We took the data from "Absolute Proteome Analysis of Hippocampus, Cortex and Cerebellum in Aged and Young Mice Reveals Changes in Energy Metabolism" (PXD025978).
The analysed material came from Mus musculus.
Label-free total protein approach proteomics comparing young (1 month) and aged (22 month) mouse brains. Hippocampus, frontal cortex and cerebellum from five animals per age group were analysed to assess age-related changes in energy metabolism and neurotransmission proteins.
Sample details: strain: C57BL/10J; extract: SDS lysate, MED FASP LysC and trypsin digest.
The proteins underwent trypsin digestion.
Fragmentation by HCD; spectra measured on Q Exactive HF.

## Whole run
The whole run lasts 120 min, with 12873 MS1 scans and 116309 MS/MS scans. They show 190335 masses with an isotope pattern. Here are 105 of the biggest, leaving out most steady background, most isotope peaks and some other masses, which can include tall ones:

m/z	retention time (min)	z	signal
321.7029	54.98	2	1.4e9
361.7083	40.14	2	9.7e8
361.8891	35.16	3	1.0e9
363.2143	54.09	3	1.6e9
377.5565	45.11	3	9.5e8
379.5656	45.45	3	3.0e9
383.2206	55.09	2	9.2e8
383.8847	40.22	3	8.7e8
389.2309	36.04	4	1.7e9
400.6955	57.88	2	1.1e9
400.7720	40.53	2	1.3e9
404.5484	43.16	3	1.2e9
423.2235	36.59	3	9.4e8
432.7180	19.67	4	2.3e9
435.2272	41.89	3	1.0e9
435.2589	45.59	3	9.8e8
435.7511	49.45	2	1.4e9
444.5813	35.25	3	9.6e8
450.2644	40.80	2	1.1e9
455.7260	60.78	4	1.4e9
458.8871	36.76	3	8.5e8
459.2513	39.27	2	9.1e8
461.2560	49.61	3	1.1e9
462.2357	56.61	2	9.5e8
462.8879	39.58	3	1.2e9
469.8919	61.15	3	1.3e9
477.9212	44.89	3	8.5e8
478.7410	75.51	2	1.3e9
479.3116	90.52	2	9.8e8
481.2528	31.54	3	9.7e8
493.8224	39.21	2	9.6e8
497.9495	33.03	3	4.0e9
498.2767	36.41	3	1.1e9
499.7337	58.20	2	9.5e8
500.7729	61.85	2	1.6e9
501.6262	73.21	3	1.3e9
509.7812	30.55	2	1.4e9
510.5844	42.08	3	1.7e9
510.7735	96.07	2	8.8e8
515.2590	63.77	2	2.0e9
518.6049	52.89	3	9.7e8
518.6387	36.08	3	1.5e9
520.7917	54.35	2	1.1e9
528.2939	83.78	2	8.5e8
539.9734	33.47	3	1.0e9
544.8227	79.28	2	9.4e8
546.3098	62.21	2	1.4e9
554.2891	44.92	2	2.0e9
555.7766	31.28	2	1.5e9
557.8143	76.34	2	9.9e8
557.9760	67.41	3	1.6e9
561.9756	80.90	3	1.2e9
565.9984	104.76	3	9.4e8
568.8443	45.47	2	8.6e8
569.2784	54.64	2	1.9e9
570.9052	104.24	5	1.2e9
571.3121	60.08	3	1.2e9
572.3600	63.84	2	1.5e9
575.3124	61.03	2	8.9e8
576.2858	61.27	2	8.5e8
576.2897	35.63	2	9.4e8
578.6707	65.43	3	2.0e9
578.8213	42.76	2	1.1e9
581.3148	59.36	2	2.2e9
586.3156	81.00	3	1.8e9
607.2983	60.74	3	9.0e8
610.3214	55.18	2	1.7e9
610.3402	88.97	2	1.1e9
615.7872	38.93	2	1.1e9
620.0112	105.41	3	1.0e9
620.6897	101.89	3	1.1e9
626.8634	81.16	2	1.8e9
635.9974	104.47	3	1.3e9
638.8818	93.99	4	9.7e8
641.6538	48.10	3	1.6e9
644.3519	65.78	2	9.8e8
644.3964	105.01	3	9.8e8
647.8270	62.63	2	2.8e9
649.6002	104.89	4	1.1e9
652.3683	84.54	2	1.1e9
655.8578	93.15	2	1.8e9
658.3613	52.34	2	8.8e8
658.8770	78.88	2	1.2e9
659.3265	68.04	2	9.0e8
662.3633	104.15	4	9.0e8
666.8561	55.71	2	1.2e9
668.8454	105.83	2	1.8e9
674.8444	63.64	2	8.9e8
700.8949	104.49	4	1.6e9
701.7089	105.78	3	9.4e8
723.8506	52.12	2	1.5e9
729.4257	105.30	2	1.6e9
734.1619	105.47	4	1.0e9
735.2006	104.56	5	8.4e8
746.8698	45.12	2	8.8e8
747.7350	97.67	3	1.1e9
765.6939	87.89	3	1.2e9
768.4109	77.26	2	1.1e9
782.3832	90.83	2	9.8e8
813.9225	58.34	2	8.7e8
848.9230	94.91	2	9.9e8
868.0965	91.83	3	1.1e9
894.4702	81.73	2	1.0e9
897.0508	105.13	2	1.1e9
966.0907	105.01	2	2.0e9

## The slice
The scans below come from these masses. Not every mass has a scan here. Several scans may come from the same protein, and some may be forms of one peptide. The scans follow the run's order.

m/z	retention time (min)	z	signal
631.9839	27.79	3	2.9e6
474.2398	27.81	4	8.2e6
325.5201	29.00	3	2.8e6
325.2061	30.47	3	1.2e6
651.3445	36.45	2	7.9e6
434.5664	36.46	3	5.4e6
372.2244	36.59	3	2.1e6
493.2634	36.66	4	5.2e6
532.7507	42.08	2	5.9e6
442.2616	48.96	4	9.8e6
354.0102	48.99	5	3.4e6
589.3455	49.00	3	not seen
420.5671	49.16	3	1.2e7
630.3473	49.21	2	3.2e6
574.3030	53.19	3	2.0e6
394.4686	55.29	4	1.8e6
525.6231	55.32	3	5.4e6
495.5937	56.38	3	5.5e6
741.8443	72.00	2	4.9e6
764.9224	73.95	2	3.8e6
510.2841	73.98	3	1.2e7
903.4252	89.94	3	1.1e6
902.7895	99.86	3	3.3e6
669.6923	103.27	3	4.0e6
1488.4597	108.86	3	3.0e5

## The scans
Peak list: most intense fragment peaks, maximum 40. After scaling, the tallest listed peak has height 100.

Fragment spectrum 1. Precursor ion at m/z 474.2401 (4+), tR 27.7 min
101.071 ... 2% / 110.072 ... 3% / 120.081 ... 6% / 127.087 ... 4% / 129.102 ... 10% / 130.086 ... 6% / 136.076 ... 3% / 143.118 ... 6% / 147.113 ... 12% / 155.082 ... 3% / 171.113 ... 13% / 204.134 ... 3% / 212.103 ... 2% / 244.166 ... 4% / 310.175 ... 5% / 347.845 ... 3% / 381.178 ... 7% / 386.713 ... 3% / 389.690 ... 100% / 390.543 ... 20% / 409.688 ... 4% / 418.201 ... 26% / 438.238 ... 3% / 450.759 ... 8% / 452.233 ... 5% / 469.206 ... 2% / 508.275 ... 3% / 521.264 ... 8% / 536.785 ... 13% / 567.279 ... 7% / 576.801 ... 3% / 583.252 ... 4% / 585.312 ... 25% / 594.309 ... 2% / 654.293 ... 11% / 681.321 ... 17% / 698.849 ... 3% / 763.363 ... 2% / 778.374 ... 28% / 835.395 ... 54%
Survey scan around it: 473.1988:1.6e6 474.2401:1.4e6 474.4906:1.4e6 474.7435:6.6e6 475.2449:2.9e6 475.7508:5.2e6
Suggested sequence: MPGAPEAAPGDGAGAGRQRK
Match probability: 0.90
Peak assignments:
- 147.113: y1
- 450.759: y9 2+
- 508.275: y10 2+
- 536.785: y11 2+
- 585.312: y12 2+
- 390.543: y12 3+
- 583.252: b6
- 654.293: b7
- 129.102: y1-H2O
- 130.086: y1-NH3
- 576.801: y12-NH3 2+
- 101.071: immonium Q

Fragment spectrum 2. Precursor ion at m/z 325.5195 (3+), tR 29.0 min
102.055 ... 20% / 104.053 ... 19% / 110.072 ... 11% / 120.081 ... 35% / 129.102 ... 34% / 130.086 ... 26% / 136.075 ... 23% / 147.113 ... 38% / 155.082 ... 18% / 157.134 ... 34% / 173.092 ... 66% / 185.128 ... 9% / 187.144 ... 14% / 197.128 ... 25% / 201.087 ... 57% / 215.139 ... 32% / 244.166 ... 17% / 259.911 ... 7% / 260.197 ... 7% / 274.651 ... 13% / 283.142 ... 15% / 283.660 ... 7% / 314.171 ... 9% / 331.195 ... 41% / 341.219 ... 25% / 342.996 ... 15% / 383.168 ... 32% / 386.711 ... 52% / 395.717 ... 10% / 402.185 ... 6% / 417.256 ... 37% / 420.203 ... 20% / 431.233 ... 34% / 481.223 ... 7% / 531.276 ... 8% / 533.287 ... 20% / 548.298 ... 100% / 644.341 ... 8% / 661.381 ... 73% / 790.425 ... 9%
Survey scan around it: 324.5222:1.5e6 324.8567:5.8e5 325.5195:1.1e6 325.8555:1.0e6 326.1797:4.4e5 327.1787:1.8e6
Suggested sequence: LAEIMNRK
Match probability: 0.99
Peak assignments:
- 147.113: y1
- 417.256: y3
- 548.298: y4
- 274.651: y4 2+
- 661.381: y5
- 331.195: y5 2+
- 790.425: y6
- 395.717: y6 2+
- 431.233: y7 2+
- 185.128: b2
- 314.171: b3
- 129.102: y1-H2O
- 130.086: y1-NH3
- 531.276: y4-NH3
- 386.711: y6-H2O 2+
- 157.134: a2
- 173.092: internal AE-CO
- 201.087: internal AE
- 102.055: immonium E
- 104.053: immonium M

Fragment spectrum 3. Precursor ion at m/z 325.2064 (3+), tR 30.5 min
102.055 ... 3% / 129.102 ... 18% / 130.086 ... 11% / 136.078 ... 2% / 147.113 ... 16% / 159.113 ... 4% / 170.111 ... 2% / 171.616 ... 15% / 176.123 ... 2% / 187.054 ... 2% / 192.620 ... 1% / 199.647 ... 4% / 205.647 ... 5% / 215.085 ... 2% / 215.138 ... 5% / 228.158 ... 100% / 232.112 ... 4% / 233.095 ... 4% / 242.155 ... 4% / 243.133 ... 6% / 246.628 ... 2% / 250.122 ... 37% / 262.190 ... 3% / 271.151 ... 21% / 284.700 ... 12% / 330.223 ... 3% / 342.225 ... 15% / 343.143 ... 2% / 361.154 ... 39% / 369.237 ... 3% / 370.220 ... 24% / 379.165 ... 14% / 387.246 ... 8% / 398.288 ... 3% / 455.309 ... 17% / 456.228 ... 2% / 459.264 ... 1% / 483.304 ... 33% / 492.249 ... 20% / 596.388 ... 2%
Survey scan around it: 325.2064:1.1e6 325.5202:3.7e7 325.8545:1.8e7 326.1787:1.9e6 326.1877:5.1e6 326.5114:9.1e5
Suggested sequence: KIRGLQMK
Match probability: 0.75
Close rivals: something unlisted - 0.25
Peak assignments:
- 147.113: y1
- 398.288: b3
- 199.647: b3 2+
- 455.309: b4
- 228.158: b4 2+
- 284.700: b5 2+
- 129.102: y1-H2O
- 130.086: y1-NH3

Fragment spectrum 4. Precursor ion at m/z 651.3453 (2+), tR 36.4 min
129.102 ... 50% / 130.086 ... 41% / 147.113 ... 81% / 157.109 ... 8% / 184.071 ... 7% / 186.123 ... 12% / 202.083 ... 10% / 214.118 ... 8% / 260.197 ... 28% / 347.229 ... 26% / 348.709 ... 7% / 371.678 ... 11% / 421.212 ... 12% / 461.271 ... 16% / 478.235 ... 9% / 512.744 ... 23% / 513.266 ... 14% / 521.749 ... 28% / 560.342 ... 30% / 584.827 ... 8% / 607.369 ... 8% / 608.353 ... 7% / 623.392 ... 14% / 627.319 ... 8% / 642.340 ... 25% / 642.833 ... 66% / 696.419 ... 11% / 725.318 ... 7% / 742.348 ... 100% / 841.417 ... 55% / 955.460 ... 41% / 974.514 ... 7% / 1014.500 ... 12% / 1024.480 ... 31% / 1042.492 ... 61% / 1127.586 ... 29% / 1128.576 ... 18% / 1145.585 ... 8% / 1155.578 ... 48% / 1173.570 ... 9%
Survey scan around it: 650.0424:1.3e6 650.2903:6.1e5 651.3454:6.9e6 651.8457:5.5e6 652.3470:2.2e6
Suggested sequence: RNLENDVNSLK
Match probability: 0.99
Peak assignments:
- 147.113: y1
- 260.197: y2
- 347.229: y3
- 461.271: y4
- 560.342: y5
- 1145.585: y10
- 627.319: b5
- 742.348: b6
- 371.678: b6 2+
- 841.417: b7
- 421.212: b7 2+
- 955.460: b8
- 478.235: b8 2+
- 1042.492: b9
- 521.749: b9 2+
- 1155.578: b10
- 129.102: y1-H2O
- 130.086: y1-NH3
- 725.318: b6-NH3
- 1024.480: b9-H2O
- 512.744: b9-H2O 2+
- 1014.500: a9
- 1127.586: a10
- 642.340: p-H2O 2+
- 642.833: p-NH3 2+
- 184.071: internal NS-H2O
- 186.123: internal VN-CO
- 202.083: internal NS
- 214.118: internal VN

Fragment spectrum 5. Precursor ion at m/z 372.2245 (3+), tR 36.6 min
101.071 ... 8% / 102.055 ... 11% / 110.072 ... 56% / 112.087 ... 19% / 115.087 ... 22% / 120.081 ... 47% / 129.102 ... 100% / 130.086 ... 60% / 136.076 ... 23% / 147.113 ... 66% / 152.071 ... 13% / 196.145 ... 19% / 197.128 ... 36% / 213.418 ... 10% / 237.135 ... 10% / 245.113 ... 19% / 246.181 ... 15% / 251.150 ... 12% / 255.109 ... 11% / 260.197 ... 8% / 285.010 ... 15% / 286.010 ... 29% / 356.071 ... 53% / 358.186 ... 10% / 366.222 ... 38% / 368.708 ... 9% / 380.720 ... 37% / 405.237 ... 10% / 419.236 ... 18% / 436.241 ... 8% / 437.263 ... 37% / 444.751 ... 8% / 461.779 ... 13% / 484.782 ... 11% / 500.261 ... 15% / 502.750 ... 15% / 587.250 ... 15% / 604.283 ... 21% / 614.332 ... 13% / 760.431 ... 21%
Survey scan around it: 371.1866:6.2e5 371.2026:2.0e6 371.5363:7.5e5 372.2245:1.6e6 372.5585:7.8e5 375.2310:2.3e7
Suggested sequence: QLLNERTLK
Match probability: 0.99
Peak assignments:
- 147.113: y1
- 260.197: y2
- 760.431: y6
- 380.720: y6 2+
- 437.263: y7 2+
- 484.782: b8 2+
- 129.102: y1-H2O
- 130.086: y1-NH3
- 368.708: b6-H2O 2+
- 419.236: b7-H2O 2+
- 101.071: a1
- 366.222: p-H2O 3+
- 102.055: immonium E
- 112.087: immonium R-NH3

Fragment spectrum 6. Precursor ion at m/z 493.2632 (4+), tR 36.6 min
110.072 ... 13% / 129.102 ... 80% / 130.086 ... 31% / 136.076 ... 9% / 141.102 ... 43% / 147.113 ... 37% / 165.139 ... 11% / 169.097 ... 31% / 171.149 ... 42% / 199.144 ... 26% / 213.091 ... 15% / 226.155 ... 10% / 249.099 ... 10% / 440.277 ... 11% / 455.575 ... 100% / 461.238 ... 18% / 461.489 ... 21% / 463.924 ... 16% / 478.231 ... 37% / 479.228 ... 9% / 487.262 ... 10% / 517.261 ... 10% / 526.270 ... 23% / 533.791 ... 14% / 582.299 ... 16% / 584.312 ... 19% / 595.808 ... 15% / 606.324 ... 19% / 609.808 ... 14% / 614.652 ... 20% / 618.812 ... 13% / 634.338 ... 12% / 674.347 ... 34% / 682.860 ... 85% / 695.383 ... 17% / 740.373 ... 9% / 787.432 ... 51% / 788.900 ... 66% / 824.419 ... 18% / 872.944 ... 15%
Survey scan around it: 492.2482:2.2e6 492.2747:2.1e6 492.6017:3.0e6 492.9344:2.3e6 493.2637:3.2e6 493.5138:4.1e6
Suggested sequence: KPPAPDPFARSSPRTSMK
Match probability: 0.99
Peak assignments:
- 147.113: y1
- 634.338: y11 2+
- 682.860: y12 2+
- 455.575: y12 3+
- 740.373: y13 2+
- 788.900: y14 2+
- 526.270: y14 3+
- 824.419: y15 2+
- 872.944: y16 2+
- 582.299: y16 3+
- 614.652: y17 3+
- 461.238: y17 4+
- 226.155: b2
- 606.324: b6
- 129.102: y1-H2O
- 130.086: y1-NH3
- 674.347: y12-NH3 2+
- 141.102: internal PA-CO
- 169.097: internal PA
- 478.231: internal PPAPD
- 461.489: y17 4+ M+1

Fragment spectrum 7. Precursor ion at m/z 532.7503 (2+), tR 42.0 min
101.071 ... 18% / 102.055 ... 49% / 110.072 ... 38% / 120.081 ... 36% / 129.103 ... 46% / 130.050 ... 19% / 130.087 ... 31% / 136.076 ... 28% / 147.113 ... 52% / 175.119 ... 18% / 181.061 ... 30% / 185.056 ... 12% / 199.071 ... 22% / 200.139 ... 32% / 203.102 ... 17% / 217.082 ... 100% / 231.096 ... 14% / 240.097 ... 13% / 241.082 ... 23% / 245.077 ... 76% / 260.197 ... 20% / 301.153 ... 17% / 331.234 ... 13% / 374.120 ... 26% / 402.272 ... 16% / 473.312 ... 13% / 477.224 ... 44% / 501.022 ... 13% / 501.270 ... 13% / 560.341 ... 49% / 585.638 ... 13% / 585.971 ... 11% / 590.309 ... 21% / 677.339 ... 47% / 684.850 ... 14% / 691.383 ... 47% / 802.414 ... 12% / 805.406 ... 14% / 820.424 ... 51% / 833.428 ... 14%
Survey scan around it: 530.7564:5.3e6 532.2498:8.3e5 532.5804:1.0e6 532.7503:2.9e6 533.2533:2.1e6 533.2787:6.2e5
Suggested sequence: DEEMSAAAIK
Match probability: 0.99
Peak assignments:
- 147.113: y1
- 260.197: y2
- 331.234: y3
- 402.272: y4
- 473.312: y5
- 560.341: y6
- 691.383: y7
- 820.424: y8
- 245.077: b2
- 374.120: b3
- 129.103: y1-H2O
- 130.087: y1-NH3
- 802.414: y8-H2O
- 217.082: a2
- 301.153: internal SAAA
- 102.055: immonium E

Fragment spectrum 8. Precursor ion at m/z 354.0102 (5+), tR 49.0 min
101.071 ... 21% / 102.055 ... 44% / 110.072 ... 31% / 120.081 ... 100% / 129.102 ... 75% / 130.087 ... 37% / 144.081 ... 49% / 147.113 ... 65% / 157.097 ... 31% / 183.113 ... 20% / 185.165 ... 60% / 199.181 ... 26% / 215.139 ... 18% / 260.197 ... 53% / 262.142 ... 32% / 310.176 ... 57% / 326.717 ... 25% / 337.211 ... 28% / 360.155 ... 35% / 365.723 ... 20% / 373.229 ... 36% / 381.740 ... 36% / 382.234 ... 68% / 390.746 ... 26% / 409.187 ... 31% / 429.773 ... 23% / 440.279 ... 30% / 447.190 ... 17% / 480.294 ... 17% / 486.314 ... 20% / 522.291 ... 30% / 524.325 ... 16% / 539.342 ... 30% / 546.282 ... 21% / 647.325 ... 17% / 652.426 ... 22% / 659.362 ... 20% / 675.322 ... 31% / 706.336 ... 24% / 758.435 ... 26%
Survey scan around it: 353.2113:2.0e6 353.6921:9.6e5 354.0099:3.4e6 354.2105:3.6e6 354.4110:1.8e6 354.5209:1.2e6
Suggested sequence: VIGRGAFGEVQLVRHK
Match probability: 0.90
Peak assignments:
- 147.113: y1
- 440.279: y3
- 539.342: y4
- 652.426: y5
- 326.717: y5 2+
- 390.746: y6 2+
- 758.435: b8
- 129.102: y1-H2O
- 130.087: y1-NH3
- 382.234: y6-NH3 2+
- 185.165: a2
- 101.071: immonium Q
- 102.055: immonium E
- 110.072: immonium H
- 120.081: immonium F

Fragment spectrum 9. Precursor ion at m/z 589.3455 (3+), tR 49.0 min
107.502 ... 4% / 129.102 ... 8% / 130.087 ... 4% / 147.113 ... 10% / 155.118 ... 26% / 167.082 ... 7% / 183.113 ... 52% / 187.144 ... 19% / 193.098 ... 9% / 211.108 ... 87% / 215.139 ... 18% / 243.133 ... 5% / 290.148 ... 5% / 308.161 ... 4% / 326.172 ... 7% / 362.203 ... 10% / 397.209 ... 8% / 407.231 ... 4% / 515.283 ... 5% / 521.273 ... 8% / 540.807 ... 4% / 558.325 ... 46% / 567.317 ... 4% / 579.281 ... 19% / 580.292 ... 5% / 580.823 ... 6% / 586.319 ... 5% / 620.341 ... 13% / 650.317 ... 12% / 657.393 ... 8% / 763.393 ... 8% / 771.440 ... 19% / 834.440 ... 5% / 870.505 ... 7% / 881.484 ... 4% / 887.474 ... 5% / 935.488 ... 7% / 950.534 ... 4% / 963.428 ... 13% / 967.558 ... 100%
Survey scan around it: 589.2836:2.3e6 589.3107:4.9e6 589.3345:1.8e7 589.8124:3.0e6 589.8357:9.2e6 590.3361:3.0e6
Suggested sequence: VIGRGAFGEVQLVRHK
Match probability: 0.60
Close rivals: something unlisted - 0.40
Peak assignments:
- 147.113: y1
- 887.474: b9
- 129.102: y1-H2O
- 130.087: y1-NH3
Likely interfering peptide: EITALAPSTM(+15.99)K (2+), giving b2 243.133, y5 579.281, y6 650.317, y8 834.440, y9 935.488

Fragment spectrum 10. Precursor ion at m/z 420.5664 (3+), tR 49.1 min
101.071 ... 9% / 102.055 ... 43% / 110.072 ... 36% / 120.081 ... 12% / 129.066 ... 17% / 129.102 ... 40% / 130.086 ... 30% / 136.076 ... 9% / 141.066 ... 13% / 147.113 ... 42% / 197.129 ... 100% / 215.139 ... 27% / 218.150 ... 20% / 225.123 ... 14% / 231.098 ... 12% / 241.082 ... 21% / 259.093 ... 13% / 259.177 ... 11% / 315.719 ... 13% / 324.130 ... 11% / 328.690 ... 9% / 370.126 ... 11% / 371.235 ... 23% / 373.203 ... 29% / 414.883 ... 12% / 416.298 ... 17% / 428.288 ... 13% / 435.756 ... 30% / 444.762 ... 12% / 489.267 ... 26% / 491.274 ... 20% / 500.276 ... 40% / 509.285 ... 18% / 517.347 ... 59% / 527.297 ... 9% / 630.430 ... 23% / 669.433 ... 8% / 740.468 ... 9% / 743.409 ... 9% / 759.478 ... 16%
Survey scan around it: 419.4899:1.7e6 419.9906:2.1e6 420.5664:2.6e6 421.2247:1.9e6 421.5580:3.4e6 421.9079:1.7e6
Suggested sequence: ELEEEITLRK
Match probability: 0.99
Peak assignments:
- 147.113: y1
- 416.298: y3
- 517.347: y4
- 259.177: y4 2+
- 630.430: y5
- 315.719: y5 2+
- 759.478: y6
- 444.762: y7 2+
- 509.285: y8 2+
- 129.102: y1-H2O
- 130.086: y1-NH3
- 371.235: y6-H2O 2+
- 435.756: y7-H2O 2+
- 500.276: y8-H2O 2+
- 225.123: b2-H2O
- 102.055: a1
- 215.139: a2
- 231.098: internal EE-CO
- 241.082: internal EE-H2O
- 259.093: internal EE

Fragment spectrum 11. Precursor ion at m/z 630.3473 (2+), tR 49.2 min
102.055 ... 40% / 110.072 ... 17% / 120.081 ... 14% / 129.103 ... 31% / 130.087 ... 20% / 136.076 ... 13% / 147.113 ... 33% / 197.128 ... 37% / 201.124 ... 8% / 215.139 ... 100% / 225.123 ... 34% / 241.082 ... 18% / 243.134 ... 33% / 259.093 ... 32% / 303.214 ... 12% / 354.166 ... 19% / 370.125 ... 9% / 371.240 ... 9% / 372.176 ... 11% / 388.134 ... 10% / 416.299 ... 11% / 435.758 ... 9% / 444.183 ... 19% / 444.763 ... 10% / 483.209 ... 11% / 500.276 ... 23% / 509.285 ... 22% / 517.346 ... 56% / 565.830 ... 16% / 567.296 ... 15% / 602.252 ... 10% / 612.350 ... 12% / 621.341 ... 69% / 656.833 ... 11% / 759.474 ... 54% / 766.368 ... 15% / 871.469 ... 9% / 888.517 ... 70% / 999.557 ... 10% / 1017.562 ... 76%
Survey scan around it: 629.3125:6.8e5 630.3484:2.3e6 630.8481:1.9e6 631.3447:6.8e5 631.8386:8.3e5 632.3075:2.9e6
The same neutral mass as scan 10, at another charge and at about the same time. The peaks in common include that scan's y1, y3, y4, y6, y7 2+ and y8 2+.
Suggested sequence: ELEEEITLRK
Match probability: 0.99
Peak assignments:
- 147.113: y1
- 303.214: y2
- 416.299: y3
- 517.346: y4
- 759.474: y6
- 888.517: y7
- 444.763: y7 2+
- 1017.562: y8
- 509.285: y8 2+
- 565.830: y9 2+
- 243.134: b2
- 372.176: b3
- 129.103: y1-H2O
- 130.087: y1-NH3
- 371.240: y6-H2O 2+
- 435.758: y7-H2O 2+
- 999.557: y8-H2O
- 500.276: y8-H2O 2+
- 225.123: b2-H2O
- 354.166: b3-H2O
- 483.209: b4-H2O
- 102.055: a1
- 215.139: a2
- 621.341: p-H2O 2+
- 241.082: internal EE-H2O
- 259.093: internal EE
- 370.125: internal EEE-H2O
- 388.134: internal EEE

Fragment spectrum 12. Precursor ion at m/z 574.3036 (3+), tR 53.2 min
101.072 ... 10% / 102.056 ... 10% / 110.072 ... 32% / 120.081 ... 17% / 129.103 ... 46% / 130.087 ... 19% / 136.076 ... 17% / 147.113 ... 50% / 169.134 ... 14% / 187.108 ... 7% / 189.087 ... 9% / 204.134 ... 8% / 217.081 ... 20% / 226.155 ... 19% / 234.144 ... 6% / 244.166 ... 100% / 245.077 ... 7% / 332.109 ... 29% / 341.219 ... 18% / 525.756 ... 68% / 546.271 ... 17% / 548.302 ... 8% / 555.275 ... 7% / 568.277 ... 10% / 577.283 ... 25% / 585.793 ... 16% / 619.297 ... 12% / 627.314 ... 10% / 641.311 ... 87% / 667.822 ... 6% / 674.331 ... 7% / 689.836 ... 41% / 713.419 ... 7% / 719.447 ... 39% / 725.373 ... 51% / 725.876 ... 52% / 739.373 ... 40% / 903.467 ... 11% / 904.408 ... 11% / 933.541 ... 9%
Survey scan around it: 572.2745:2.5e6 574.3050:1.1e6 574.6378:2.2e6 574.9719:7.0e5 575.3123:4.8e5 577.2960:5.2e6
Suggested sequence: RRYQFWDTQPVPK
Match probability: 0.90
Peak assignments:
- 147.113: y1
- 244.166: y2
- 577.283: b8 2+
- 641.311: b9 2+
- 689.836: b10 2+
- 739.373: b11 2+
- 129.103: y1-H2O
- 130.087: y1-NH3
- 226.155: y2-H2O
- 568.277: b8-H2O 2+
- 189.087: internal DT-CO
- 217.081: internal DT
- 101.072: immonium Q
- 120.081: immonium F
- 136.076: immonium Y

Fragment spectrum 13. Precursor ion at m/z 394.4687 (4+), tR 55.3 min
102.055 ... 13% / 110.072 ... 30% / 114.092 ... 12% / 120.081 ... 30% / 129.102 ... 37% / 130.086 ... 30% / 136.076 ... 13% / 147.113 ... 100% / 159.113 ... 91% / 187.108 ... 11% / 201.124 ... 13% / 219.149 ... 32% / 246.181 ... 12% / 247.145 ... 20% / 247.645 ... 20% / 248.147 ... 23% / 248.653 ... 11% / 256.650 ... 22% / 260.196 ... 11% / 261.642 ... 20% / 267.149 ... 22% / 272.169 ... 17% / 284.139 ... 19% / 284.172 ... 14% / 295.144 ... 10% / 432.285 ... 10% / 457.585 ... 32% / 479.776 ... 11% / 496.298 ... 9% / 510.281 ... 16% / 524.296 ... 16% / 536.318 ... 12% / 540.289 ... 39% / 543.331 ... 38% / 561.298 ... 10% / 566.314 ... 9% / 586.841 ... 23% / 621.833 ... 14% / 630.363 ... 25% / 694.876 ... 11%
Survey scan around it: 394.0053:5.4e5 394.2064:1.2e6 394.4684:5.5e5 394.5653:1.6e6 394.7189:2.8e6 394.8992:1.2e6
Suggested sequence: SVESTLRQLEREK
Match probability: 0.99
Peak assignments:
- 147.113: y1
- 561.298: y4
- 479.776: y7 2+
- 536.318: y8 2+
- 586.841: y9 2+
- 630.363: y10 2+
- 694.876: y11 2+
- 187.108: b2
- 129.102: y1-H2O
- 130.086: y1-NH3
- 159.113: a2
- 102.055: immonium E

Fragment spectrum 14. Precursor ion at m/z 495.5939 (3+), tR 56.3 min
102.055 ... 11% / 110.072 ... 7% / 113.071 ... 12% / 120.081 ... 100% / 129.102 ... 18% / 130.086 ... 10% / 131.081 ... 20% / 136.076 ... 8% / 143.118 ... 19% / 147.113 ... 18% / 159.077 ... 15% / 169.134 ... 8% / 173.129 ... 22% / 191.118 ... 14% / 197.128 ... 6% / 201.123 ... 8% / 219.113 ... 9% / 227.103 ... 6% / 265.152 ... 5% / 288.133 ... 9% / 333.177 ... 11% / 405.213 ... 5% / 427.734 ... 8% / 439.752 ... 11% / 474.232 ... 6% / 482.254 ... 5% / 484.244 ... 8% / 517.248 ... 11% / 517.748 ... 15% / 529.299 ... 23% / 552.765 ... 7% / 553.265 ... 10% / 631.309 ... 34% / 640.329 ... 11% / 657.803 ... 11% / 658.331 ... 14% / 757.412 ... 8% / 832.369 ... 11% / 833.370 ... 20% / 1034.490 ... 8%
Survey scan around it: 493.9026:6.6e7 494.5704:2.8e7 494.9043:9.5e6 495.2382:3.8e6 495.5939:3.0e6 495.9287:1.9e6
Suggested sequence: KEPEFPVEPVGEK
Match probability: 0.99
Peak assignments:
- 147.113: y1
- 333.177: y3
- 529.299: y5
- 265.152: y5 2+
- 757.412: y7
- 427.734: y8 2+
- 484.244: b4
- 631.309: b5
- 129.102: y1-H2O
- 130.086: y1-NH3
- 640.329: y6-H2O
- 405.213: b7-H2O 2+
- 169.134: internal PV-CO
- 197.128: internal PV
- 227.103: internal EP
- 102.055: immonium E
- 120.081: immonium F

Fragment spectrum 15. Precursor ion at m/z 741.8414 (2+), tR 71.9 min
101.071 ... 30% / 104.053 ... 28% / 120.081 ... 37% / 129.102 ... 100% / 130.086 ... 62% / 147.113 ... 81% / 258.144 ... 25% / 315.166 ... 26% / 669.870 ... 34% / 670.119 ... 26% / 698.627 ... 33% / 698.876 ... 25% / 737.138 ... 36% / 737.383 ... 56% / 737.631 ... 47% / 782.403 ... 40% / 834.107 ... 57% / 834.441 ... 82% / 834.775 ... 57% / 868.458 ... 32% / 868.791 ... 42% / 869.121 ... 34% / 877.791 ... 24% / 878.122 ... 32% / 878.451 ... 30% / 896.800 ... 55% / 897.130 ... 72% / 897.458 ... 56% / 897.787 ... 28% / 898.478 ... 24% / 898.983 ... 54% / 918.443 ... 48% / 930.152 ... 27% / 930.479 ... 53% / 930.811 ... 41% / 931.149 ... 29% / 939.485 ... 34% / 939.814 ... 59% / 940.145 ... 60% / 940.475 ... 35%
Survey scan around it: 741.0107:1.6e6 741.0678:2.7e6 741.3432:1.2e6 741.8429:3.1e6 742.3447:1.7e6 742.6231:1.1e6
Suggested sequence: NSLCFPEDTEISK
Match probability: 0.90
Peak assignments:
- 147.113: y1
- 918.443: y8
- 315.166: b3
- 129.102: y1-H2O
- 130.086: y1-NH3
- 120.081: immonium F

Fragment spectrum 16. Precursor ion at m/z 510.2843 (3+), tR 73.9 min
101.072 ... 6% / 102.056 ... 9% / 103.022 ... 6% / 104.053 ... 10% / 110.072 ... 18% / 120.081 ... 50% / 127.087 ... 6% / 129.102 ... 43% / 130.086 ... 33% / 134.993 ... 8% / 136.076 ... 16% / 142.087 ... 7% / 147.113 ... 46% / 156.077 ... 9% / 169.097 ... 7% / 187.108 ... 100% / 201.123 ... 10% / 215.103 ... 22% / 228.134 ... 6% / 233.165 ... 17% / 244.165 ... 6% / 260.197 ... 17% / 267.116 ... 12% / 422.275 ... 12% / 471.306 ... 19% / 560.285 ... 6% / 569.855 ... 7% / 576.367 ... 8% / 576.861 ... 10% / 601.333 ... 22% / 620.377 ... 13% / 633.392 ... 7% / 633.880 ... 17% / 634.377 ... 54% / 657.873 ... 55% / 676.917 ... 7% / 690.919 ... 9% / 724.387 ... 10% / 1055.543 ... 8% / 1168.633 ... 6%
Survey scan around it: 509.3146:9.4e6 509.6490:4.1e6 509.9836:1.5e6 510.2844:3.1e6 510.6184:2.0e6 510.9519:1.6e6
Suggested sequence: DVLNEDVRNLTLK
Match probability: 0.90
Peak assignments:
- 147.113: y1
- 260.197: y2
- 422.275: y7 2+
- 601.333: y10 2+
- 657.873: y11 2+
- 215.103: b2
- 129.102: y1-H2O
- 130.086: y1-NH3
- 187.108: a2
- 228.134: internal LN
- 102.056: immonium E

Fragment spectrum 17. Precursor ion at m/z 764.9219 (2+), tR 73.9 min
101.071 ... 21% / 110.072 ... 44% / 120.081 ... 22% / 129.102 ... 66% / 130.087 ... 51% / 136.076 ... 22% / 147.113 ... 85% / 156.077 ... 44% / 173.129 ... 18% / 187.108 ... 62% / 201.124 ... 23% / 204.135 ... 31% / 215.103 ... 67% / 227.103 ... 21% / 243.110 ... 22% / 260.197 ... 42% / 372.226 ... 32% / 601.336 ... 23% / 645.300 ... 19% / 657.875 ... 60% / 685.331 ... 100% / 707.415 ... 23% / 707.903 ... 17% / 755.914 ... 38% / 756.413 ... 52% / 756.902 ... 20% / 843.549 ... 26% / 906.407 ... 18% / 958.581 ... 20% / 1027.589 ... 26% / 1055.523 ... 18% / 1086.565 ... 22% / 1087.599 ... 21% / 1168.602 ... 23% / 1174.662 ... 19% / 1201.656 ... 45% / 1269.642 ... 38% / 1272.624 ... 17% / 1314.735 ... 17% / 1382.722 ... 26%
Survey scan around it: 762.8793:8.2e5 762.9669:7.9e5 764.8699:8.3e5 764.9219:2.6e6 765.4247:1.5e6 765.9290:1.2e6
The same neutral mass as scan 16, in a different charge state and at about the same time. Shared peaks include that scan's b2, y1, y2, y10 2+ and y11 2+.
Suggested sequence: DVLNEDVRNLTLK
Match probability: 0.99
Peak assignments:
- 147.113: y1
- 260.197: y2
- 843.549: y7
- 958.581: y8
- 1087.599: y9
- 1201.656: y10
- 601.336: y10 2+
- 1314.735: y11
- 657.875: y11 2+
- 707.415: y12 2+
- 215.103: b2
- 1055.523: b9
- 1168.602: b10
- 1269.642: b11
- 1382.722: b12
- 129.102: y1-H2O
- 130.087: y1-NH3
- 187.108: a2
- 755.914: p-H2O 2+
- 756.413: p-NH3 2+

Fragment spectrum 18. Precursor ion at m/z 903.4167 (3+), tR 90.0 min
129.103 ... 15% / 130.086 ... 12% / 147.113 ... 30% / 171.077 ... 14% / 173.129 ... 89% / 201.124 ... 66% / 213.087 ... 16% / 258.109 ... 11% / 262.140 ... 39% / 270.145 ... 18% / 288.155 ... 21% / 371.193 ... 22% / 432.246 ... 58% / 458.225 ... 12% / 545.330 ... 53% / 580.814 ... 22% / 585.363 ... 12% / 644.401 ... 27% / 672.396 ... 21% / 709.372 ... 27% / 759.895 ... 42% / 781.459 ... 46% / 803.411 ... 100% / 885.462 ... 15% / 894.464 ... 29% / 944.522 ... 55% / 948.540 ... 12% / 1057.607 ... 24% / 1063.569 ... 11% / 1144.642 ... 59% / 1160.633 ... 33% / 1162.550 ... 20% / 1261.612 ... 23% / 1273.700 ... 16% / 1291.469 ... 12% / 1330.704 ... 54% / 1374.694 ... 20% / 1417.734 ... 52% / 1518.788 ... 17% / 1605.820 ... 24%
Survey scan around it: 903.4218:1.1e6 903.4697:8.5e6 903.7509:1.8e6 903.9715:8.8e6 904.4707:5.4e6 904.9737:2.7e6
Suggested sequence: MDETGMVHCDTAVGTPDYISPEVLK
Match probability: 0.90
Peak assignments:
- 147.113: y1
- 585.363: y5
- 672.396: y6
- 948.540: y8
- 1063.569: y9
- 1160.633: y10
- 580.814: y10 2+
- 1417.734: y13
- 709.372: y13 2+
- 1291.469: b12
- 129.103: y1-H2O
- 130.086: y1-NH3
Likely interfering peptide: SLSTSGESLYHVLGLDK (2+), giving b2 201.124, y2 262.140, b3 288.155, y4 432.246, y5 545.330, y6 644.401, y7 781.459, y8 944.522, y9 1057.607, y10 1144.642, b12 1261.612, y12 1330.704, b13 1374.694, y14 1518.788, y15 1605.820

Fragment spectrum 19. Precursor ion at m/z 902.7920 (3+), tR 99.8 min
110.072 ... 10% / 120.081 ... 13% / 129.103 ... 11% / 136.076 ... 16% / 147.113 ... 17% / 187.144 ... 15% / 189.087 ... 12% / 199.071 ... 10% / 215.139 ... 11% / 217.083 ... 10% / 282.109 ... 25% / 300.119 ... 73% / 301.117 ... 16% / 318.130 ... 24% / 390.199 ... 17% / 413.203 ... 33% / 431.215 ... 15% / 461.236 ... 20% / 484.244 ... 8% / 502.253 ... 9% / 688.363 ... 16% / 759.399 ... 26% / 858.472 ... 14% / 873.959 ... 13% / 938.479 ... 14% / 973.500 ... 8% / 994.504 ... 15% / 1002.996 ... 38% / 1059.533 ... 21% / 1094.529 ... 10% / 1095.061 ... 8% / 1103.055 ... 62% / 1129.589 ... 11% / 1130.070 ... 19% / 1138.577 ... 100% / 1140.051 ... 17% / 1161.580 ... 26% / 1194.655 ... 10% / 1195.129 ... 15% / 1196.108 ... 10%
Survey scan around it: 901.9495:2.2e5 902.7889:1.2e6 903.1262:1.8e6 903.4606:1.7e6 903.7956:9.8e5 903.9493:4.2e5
Suggested sequence: DTTIASLEETNRTLTSDVANLANEK
Match probability: 0.99
Peak assignments:
- 147.113: y1
- 390.199: y3
- 461.236: y4
- 688.363: y6
- 759.399: y7
- 858.472: y8
- 973.500: y9
- 1161.580: y11
- 873.959: y16 2+
- 938.479: y17 2+
- 1002.996: y18 2+
- 1059.533: y19 2+
- 1103.055: y20 2+
- 1138.577: y21 2+
- 1195.129: y22 2+
- 217.083: b2
- 318.130: b3
- 431.215: b4
- 502.253: b5
- 129.103: y1-H2O
- 1130.070: y21-NH3 2+
- 199.071: b2-H2O
- 300.119: b3-H2O
- 413.203: b4-H2O
- 484.244: b5-H2O
- 189.087: a2
- 187.144: internal TI-CO
- 215.139: internal TI

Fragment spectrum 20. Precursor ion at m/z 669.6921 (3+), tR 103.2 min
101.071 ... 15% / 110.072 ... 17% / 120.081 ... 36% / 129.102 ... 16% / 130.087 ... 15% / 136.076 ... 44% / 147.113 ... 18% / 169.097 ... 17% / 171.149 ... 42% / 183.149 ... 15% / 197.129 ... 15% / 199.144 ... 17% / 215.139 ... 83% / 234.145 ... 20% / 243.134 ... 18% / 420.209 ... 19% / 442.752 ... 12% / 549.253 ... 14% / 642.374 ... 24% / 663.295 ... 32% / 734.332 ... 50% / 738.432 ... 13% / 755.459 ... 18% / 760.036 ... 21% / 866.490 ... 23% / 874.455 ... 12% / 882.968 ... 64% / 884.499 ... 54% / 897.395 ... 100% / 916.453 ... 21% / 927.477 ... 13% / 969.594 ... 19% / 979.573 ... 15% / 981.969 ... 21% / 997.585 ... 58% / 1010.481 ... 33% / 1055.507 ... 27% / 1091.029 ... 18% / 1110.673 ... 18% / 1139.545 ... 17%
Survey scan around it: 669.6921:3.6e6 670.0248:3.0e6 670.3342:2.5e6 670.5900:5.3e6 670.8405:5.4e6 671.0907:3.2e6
Suggested sequence: EIPRIFQILYANEGESK
Match probability: 0.99
Peak assignments:
- 147.113: y1
- 234.145: y2
- 420.209: y4
- 549.253: y5
- 663.295: y6
- 734.332: y7
- 897.395: y8
- 1010.481: y9
- 882.968: y15 2+
- 243.134: b2
- 884.499: b7
- 442.752: b7 2+
- 997.585: b8
- 1110.673: b9
- 129.102: y1-H2O
- 130.087: y1-NH3
- 874.455: y15-NH3 2+
- 738.432: b6-H2O
- 866.490: b7-H2O
- 979.573: b8-H2O
- 215.139: a2
- 969.594: a8
- 642.374: internal PRIFQ
- 755.459: internal PRIFQI
- 101.071: immonium Q
- 120.081: immonium F
- 136.076: immonium Y

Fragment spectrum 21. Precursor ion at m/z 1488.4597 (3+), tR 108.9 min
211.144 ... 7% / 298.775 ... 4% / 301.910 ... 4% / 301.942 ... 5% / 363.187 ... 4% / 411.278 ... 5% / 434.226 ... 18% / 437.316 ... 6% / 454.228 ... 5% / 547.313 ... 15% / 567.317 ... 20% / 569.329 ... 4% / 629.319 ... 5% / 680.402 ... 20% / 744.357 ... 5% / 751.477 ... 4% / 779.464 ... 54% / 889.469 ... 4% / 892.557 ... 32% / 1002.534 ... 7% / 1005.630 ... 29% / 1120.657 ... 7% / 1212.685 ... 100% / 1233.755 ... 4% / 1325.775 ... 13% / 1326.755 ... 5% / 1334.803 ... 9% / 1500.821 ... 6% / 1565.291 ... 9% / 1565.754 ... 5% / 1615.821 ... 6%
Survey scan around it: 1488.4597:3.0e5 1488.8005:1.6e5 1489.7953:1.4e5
Suggested sequence: unidentified

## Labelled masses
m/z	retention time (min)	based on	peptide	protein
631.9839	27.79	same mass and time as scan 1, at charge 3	MPGAPEAAPGDGAGAGRQRK	Rock2
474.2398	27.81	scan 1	MPGAPEAAPGDGAGAGRQRK	Rock2
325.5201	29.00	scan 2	LAEIMNRK	Rock2 (or a close relative)
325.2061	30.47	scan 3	KIRGLQMK (uncertain)	Rock2, if the peptide is right
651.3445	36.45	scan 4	RNLENDVNSLK	Rock2
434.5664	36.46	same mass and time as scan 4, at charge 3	RNLENDVNSLK	Rock2
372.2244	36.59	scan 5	QLLNERTLK	Rock2
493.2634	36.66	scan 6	KPPAPDPFARSSPRTSMK	Rock2
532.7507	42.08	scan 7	DEEMSAAAIK	Rock2
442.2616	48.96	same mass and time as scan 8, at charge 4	VIGRGAFGEVQLVRHK	Rock2 (or a close relative)
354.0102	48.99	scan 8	VIGRGAFGEVQLVRHK	Rock2 (or a close relative)
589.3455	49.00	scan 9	VIGRGAFGEVQLVRHK (uncertain)	Rock2 (or a close relative), if the peptide is right
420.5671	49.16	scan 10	ELEEEITLRK	Rock2
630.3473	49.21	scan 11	ELEEEITLRK	Rock2
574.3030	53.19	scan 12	RRYQFWDTQPVPK	Nmt2
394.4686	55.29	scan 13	SVESTLRQLEREK	Rock2
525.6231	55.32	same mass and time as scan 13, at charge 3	SVESTLRQLEREK	Rock2
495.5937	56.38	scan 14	KEPEFPVEPVGEK	Rock2
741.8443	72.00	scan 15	NSLCFPEDTEISK	Rock2
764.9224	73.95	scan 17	DVLNEDVRNLTLK	Rock2
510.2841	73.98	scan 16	DVLNEDVRNLTLK	Rock2
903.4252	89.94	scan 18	MDETGMVHCDTAVGTPDYISPEVLK	Rock2
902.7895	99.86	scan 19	DTTIASLEETNRTLTSDVANLANEK	Rock2
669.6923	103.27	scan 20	EIPRIFQILYANEGESK	Rock2
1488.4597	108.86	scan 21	no label	-

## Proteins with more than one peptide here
- Scans 1, 2, 4, 5, 6, 7, 8, 10, 11, 13, 14, 15, 16, 17, 18, 19 and 20: 15 peptides of Rho-associated protein kinase 2 (Rock2, P70336). These scans cover residues 10-29, 97-112, 239-263, 311-323, 483-505, 527-537, 783-795, 965-989, 1008-1017, 1023-1031, 1038-1045, 1223-1252 and 1351-1368 of its 1388 residues. 2 of the peptides could also come from a close relative. Scans 3 and 9 may belong here too.